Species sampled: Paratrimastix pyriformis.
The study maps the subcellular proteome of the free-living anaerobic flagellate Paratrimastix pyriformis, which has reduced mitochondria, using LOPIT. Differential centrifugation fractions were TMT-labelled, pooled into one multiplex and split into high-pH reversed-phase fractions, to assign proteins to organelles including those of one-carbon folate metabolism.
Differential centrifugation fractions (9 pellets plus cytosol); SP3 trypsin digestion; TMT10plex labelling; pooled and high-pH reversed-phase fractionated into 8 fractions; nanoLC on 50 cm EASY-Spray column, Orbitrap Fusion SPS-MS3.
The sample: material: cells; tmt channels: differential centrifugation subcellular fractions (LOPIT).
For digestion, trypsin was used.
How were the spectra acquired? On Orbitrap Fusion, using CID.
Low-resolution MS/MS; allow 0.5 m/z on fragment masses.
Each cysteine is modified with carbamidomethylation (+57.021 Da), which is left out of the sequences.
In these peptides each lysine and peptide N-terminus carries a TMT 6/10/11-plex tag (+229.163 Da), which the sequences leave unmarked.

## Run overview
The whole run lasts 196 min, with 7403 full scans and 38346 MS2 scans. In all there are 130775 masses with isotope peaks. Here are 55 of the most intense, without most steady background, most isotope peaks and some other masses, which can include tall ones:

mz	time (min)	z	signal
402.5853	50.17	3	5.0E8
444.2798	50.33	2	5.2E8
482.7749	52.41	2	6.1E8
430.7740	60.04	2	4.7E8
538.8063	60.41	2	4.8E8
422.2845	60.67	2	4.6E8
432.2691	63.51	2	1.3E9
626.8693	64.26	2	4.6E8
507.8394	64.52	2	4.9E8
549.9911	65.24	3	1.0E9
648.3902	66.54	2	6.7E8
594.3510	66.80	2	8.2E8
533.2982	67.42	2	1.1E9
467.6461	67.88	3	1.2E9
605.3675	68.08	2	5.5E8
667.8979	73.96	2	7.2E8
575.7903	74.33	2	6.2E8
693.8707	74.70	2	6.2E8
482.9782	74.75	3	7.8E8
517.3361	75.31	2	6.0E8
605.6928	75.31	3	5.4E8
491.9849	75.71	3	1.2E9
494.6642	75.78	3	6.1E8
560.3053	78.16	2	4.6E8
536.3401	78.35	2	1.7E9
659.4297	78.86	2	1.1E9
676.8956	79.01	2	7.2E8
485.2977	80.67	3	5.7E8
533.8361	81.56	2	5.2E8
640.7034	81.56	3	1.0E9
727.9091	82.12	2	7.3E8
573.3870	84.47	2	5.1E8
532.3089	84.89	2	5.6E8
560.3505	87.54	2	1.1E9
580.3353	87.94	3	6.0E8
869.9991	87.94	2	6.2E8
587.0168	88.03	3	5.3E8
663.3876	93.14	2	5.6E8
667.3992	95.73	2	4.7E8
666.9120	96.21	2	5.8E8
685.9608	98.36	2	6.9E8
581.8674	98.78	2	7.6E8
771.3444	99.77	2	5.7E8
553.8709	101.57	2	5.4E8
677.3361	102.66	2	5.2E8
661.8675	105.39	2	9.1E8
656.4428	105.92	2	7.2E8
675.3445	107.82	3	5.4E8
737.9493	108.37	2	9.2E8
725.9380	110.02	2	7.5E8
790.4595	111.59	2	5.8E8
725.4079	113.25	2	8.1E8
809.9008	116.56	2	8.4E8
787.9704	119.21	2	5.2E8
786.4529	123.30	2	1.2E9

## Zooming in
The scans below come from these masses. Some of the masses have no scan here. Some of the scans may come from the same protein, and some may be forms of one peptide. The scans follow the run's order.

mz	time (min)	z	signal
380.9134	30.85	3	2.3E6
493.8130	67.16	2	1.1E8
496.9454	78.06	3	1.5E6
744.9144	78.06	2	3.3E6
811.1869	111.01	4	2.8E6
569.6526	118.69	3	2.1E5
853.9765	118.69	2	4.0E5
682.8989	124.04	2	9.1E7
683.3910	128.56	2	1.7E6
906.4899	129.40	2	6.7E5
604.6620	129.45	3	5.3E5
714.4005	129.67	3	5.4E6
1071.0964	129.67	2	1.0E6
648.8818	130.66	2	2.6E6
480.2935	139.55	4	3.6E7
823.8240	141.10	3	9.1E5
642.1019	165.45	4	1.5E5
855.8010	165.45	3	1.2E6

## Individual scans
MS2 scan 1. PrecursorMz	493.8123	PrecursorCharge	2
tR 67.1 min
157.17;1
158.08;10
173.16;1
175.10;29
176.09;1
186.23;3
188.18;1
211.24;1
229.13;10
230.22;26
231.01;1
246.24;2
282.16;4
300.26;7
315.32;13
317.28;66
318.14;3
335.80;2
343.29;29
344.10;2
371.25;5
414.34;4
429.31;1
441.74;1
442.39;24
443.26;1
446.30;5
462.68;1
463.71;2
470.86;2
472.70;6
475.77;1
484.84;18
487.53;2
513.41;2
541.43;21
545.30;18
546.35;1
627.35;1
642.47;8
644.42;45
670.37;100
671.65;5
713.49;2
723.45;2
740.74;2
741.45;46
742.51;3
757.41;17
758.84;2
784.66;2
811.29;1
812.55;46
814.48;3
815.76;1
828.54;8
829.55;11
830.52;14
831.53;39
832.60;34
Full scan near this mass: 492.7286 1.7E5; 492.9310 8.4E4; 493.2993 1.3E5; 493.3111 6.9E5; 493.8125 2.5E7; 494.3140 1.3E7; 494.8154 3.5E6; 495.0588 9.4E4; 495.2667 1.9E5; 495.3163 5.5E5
Suggested sequence: LVVEAAR - very strong
Annotation: 158.08 y1-NH3, 175.10 y1, 229.13 y2-NH3, 300.26 y3-NH3, 315.32 a1, 317.28 y3, 343.29 b1, 414.34 a2, 442.39 b2, 443.26 b2 iso1, 446.30 y4, 484.84 precursor-H2O^2, 541.43 b3, 545.30 y5, 546.35 y5 iso1, 642.47 a4, 644.42 y6, 670.37 b4, 741.45 b5, 742.51 b5 iso1, 812.55 b6

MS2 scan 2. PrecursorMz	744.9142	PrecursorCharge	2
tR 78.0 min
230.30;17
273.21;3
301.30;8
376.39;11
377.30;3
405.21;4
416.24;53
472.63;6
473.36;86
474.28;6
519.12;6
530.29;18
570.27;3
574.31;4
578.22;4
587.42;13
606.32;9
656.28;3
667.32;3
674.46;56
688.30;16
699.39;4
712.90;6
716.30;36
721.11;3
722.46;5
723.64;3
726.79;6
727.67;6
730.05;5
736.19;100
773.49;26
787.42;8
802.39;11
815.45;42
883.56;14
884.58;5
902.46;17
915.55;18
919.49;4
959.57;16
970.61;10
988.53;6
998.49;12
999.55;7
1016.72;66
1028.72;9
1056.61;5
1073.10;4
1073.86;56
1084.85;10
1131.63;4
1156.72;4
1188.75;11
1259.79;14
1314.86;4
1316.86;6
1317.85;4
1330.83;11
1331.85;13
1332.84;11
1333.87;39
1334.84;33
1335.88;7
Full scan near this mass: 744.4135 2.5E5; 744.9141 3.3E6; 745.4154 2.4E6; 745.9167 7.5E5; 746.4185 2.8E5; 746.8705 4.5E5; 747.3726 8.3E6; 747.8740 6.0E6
Suggested sequence: ADNWVSNPK - very strong
Annotation: 273.21 a1, 301.30 b1, 376.39 y1, 377.30 y1 iso1, 416.24 b2, 473.36 y2, 474.28 y2 iso1, 530.29 b3, 570.27 y3-NH3, 587.42 y3, 674.46 y4, 699.39 b4-NH3, 716.30 b4, 736.19 precursor-H2O^2, 773.49 y5, 787.42 a5, 815.45 b5, 902.46 b6, 959.57 y6, 988.53 a7, 998.49 b7-H2O, 1016.72 b7, 1056.61 y7-NH3, 1073.86 y7, 1188.75 y8

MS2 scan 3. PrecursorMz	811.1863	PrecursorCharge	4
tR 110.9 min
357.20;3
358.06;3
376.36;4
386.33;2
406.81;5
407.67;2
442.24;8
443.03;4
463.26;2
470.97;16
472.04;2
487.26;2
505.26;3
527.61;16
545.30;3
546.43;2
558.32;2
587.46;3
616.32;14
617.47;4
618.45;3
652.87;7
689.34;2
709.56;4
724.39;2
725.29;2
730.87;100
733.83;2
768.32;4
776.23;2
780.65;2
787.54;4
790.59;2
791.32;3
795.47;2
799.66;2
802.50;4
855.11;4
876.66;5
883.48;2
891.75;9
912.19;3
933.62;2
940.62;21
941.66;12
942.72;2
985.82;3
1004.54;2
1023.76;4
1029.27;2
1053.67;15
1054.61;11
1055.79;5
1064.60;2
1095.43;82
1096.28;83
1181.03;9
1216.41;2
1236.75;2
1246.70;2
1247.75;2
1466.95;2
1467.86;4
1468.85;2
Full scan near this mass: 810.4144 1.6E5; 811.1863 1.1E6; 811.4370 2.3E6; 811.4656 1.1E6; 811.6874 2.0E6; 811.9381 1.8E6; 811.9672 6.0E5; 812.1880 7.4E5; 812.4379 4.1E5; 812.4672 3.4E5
Suggested sequence: MAIAPVAGIPQQQMQM[Oxidation]QPAPVEHAVVVR - weak; MAIAPVAGIPQQQM[Oxidation]QMQPAPVEHAVVVR - very weak
The site of the modification is ambiguous.
Annotation (first sequence): 470.97 b8^2, 527.61 b9^2, 545.30 b3, 587.46 y11^2, 616.32 b4, 617.47 b4 iso1, 730.87 y19^3, 883.48 b7, 940.62 b8, 941.66 b8 iso1, 1053.67 b9, 1054.61 b9 iso1, 1095.43 y19^2

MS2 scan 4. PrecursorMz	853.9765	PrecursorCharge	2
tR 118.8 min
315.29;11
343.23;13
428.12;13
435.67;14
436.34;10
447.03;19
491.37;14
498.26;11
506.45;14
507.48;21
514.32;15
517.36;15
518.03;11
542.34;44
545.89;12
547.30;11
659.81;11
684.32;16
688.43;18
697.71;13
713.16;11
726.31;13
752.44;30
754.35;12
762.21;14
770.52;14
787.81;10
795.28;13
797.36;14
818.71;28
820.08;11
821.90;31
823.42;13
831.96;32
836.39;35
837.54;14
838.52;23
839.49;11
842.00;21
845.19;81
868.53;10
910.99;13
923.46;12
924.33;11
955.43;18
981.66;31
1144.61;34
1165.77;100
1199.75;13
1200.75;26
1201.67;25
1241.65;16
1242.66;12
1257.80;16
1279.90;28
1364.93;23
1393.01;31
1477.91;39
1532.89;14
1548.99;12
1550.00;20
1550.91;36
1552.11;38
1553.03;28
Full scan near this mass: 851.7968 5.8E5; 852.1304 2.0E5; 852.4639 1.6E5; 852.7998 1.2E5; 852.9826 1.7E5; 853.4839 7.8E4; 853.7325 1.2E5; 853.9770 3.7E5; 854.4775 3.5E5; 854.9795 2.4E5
Suggested sequence: PTNPLSAAYIQFR - very strong
Annotation: 428.12 b2, 514.32 a3, 542.34 b3, 726.31 y5, 752.44 b5, 797.36 y6, 845.19 precursor-H2O^2, 868.53 y7, 955.43 y8, 981.66 b8, 1144.61 b9, 1165.77 y10, 1257.80 b10, 1279.90 y11, 1532.89 b12

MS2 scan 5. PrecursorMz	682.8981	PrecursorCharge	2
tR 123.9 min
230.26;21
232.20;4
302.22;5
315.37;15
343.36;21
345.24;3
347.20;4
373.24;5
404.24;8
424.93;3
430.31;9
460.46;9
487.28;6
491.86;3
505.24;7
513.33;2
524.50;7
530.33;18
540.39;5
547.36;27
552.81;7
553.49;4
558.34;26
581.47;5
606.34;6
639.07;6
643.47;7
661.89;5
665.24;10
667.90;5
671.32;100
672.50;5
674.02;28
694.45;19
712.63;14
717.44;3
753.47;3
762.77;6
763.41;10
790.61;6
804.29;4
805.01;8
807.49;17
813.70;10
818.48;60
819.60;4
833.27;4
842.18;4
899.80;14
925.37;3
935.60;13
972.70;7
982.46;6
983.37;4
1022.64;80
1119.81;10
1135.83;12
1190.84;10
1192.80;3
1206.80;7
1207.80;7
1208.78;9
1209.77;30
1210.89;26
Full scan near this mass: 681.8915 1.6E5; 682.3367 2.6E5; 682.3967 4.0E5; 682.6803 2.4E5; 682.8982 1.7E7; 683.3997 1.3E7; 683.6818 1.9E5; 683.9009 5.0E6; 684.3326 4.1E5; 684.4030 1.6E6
Suggested sequence: ISQIFPGFAR - very strong
Annotation: 315.37 a1, 343.36 b1, 404.24 y7^2, 430.31 b2, 530.33 a3 or y5-NH3, 540.39 b3-H2O, 547.36 y5, 558.34 b3, 643.47 a4, 671.32 b4, 672.50 b4 iso1, 674.02 precursor-H2O^2, 694.45 y6, 807.49 y7, 818.48 b5, 819.60 b5 iso1, 935.60 y8, 972.70 b7, 1022.64 y9, 1119.81 b8, 1190.84 b9

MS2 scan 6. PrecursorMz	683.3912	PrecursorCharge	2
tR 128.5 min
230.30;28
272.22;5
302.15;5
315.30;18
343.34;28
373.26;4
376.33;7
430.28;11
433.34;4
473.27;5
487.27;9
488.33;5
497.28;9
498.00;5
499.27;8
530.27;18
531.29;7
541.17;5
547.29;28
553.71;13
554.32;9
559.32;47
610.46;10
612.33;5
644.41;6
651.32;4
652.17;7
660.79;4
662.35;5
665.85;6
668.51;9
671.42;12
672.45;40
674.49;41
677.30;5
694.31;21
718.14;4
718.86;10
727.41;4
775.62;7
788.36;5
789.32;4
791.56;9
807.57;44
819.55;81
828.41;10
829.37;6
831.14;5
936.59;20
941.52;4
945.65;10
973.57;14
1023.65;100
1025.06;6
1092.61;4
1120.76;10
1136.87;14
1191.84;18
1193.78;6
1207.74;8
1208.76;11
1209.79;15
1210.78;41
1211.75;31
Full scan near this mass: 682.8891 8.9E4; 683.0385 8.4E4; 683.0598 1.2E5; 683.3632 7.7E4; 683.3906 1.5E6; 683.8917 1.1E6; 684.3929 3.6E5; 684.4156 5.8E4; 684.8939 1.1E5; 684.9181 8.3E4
Relative to scan 5, this peptide measures about 0.99 Da heavier. Recurring here: scan 5's b1, b2, y5, y6 and y7.
Suggested sequence: ISQ[Deamidated]IFPGFAR - very strong
Annotation: 315.30 a1, 343.34 b1, 376.33 y3-NH3, 430.28 b2, 433.34 y4-NH3, 530.27 y5-NH3, 547.29 y5, 559.32 b3, 644.41 a4, 672.45 b4, 674.49 precursor-H2O^2, 677.30 y6-NH3, 694.31 y6, 791.56 a5, 807.57 y7, 819.55 b5, 936.59 y8, 945.65 a7, 973.57 b7, 1023.65 y9, 1092.61 a8, 1120.76 b8, 1191.84 b9

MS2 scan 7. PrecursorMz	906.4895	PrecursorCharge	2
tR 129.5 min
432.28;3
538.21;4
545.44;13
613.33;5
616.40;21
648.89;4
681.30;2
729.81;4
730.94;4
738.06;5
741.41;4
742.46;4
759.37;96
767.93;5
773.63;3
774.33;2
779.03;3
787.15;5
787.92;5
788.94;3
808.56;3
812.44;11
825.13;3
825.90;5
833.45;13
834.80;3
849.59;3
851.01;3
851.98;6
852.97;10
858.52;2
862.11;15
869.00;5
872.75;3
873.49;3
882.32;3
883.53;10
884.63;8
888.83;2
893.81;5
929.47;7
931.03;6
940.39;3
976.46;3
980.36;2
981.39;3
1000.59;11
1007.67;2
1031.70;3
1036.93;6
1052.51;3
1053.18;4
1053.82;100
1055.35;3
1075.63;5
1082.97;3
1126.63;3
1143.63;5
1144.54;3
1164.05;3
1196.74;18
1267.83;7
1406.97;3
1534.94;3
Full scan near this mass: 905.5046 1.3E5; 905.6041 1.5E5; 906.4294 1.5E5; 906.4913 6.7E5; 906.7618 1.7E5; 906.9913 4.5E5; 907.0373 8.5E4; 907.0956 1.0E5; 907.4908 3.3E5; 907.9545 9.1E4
Suggested sequence: MAIAPVAGIPQQQMQ - very strong
Annotation: 432.28 b2, 545.44 b3, 616.40 b4, 741.41 y6-H2O, 742.46 y6-NH3, 759.37 y6, 812.44 b6, 883.53 b7, 929.47 y8, 1000.59 y9, 1053.82 b9, 1196.74 y11, 1267.83 y12, 1406.97 b12, 1534.94 b13

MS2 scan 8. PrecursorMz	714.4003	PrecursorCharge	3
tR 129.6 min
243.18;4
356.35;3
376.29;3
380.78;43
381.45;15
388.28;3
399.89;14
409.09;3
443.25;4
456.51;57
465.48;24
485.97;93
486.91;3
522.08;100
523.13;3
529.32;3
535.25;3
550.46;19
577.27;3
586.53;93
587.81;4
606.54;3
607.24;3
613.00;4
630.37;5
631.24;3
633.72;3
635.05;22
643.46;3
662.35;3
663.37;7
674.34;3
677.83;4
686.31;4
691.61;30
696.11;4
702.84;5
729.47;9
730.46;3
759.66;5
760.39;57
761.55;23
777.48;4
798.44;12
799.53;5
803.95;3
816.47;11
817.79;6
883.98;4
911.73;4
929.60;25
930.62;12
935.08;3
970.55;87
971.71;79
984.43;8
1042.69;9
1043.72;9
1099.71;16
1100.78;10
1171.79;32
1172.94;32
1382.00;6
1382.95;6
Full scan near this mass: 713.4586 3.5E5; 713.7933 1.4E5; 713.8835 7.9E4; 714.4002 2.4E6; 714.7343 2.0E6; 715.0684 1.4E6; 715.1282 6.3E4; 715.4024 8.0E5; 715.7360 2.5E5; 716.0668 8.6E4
Suggested sequence: AISEVSLLEPLPGAM[Oxidation]GGVR - very strong
Annotation: 380.78 y8^2, 388.28 y4, 465.48 b7^2, 485.97 y10^2, 522.08 b8^2, 535.25 y5, 550.46 y11^2, 586.53 b9^2, 630.37 b4, 631.24 b4 iso1, 635.05 b10^2, 691.61 b11^2, 729.47 b5, 730.46 b5 iso1, 759.66 b13-H2O^2, 760.39 y8, 761.55 y8 iso1, 798.44 b6-H2O, 799.53 b6-H2O iso1, 803.95 b14^2, 816.47 b6, 929.60 b7, 930.62 b7 iso1, 970.55 y10, 984.43 b18^2, 1042.69 b8, 1099.71 y11, 1100.78 y11 iso1, 1171.79 b9, 1382.00 b11, 1382.95 b11 iso1

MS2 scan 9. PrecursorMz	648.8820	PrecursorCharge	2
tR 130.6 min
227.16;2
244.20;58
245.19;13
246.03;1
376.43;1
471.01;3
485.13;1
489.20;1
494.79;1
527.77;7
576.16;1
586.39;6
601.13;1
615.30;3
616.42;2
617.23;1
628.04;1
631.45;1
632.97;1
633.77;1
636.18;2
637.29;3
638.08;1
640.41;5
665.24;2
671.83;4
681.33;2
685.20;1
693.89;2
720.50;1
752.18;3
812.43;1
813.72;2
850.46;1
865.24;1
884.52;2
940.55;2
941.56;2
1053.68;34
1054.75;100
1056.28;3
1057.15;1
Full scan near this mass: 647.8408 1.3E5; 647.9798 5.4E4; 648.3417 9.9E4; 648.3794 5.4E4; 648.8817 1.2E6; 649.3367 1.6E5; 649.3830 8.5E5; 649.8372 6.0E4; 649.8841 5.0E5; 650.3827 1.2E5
Suggested sequence: MAIAPVAGIPQ - very strong
Annotation: 227.16 y2-NH3, 244.20 y2, 1053.68 b9

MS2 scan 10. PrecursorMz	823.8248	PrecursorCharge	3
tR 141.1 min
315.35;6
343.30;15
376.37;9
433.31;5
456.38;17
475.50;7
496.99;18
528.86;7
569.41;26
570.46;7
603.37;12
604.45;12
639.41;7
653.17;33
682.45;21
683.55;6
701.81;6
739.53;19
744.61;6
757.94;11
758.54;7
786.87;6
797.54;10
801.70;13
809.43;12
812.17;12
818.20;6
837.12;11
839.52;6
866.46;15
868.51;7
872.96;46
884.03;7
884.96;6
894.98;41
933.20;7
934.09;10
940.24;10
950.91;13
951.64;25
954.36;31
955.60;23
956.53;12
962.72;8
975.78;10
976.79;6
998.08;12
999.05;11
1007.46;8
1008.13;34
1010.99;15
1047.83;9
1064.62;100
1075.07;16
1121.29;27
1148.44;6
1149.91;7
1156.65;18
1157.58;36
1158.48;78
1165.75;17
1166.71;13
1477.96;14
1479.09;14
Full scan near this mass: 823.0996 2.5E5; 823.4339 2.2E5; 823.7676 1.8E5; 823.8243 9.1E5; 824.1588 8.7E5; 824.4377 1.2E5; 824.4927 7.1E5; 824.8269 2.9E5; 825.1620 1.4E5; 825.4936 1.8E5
Compared with scan 4, this peptide measures about 762.51 Da heavier. The peaks in common include scan 4's y6, y7 and y10.
Suggested sequence: ILLLGPRPTNPLSAAYIQFR - very strong
Annotation: 315.35 a1, 343.30 b1, 433.31 y3-NH3, 456.38 b2, 496.99 b7^2, 569.41 b3, 570.46 b3 iso1, 653.17 b10^2, 701.81 b11^2, 739.53 b5 or y13^2, 757.94 b12^2, 797.54 y6, 801.70 b13^2, 837.12 b14^2, 866.46 y15^2, 868.51 y7, 872.96 b15^2, 894.98 y16^2, 950.91 y17^2, 954.36 b16^2, 975.78 b7-NH3, 976.79 b7-NH3 iso1, 1007.46 y18^2, 1010.99 b17^2, 1075.07 b18^2, 1148.44 b19^2, 1165.75 y10, 1166.71 y10 iso1, 1477.96 y13, 1479.09 y13 iso1

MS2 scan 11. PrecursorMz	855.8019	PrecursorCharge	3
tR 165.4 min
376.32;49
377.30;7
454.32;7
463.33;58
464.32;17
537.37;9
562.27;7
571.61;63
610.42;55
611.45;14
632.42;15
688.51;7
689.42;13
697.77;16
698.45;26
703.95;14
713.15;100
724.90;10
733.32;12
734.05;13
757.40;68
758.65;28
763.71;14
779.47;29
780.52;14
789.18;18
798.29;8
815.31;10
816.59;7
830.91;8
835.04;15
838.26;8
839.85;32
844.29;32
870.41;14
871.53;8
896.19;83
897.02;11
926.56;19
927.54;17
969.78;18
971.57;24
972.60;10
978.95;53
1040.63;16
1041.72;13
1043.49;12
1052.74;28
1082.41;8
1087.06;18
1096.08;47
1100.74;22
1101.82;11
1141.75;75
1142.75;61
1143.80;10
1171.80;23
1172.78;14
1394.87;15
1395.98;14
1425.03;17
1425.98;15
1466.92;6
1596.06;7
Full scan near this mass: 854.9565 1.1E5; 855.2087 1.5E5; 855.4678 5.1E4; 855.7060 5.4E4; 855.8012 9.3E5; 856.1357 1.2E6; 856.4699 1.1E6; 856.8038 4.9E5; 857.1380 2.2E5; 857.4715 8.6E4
Suggested sequence: AAFLFFNTPGVAETIM[Oxidation]FSK - very strong
Annotation: 376.32 y1, 377.30 y1 iso1, 463.33 y2, 464.32 y2 iso1, 610.42 y3, 611.45 y3 iso1, 632.42 b4, 697.77 b11^2, 703.95 y11-H2O^2, 713.15 y11^2, 733.32 b12^2, 757.40 y4, 763.71 y12^2, 779.47 b5, 780.52 b5 iso1, 789.18 b13-H2O^2, 798.29 b13^2, 870.41 y5, 871.53 y5 iso1, 896.19 b15-H2O^2, 926.56 b6, 969.78 b16-H2O^2, 971.57 y6, 972.60 y6 iso1, 978.95 b16^2, 1040.63 b7, 1041.72 b7 iso1, 1100.74 y7, 1101.82 y7 iso1, 1141.75 b8, 1142.75 b8 iso1, 1171.80 y8, 1172.78 y8 iso1, 1394.87 b11, 1395.98 b11 iso1

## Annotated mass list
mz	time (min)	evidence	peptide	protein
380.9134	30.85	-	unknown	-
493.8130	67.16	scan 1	LVVEAAR	Ribosome production factor 1 (A0ABQ8UI52)
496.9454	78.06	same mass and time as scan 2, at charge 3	ADNWVSNPK	Ribosome production factor 1 (A0ABQ8UI52)
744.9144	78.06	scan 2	ADNWVSNPK	Ribosome production factor 1 (A0ABQ8UI52)
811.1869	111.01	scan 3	MAIAPVAGIPQQQMQM[Oxidation]QPAPVEHAVVVR (site uncertain)	Ribosome production factor 1 (A0ABQ8UI52)
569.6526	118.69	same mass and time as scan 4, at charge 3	PTNPLSAAYIQFR	Ribosome production factor 1 (A0ABQ8UI52)
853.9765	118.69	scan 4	PTNPLSAAYIQFR	Ribosome production factor 1 (A0ABQ8UI52)
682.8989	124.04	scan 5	ISQIFPGFAR	Ribosome production factor 1 (A0ABQ8UI52)
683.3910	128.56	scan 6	ISQ[Deamidated]IFPGFAR	Ribosome production factor 1 (A0ABQ8UI52)
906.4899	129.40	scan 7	MAIAPVAGIPQQQMQ	Ribosome production factor 1 (A0ABQ8UI52)
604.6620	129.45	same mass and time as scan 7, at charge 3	MAIAPVAGIPQQQMQ	Ribosome production factor 1 (A0ABQ8UI52)
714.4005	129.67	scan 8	AISEVSLLEPLPGAM[Oxidation]GGVR	Ribosome production factor 1 (A0ABQ8UI52)
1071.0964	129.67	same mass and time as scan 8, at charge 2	AISEVSLLEPLPGAM[Oxidation]GGVR	Ribosome production factor 1 (A0ABQ8UI52)
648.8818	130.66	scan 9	MAIAPVAGIPQ	Ribosome production factor 1 (A0ABQ8UI52)
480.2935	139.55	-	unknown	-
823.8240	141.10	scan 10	ILLLGPRPTNPLSAAYIQFR	Ribosome production factor 1 (A0ABQ8UI52)
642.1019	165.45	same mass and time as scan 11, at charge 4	AAFLFFNTPGVAETIM[Oxidation]FSK	Ribosome production factor 1 (A0ABQ8UI52)
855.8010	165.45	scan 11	AAFLFFNTPGVAETIM[Oxidation]FSK	Ribosome production factor 1 (A0ABQ8UI52)

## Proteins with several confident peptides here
- Scans 1, 2, 3, 4, 5, 6, 7, 8, 9, 10 and 11: 10 peptides of Ribosome production factor 1 (PAPYR_6219, A0ABQ8UI52). These scans cover residues 8-16, 309-346, 387-416, 437-443 and 497-524 of its 1488 residues.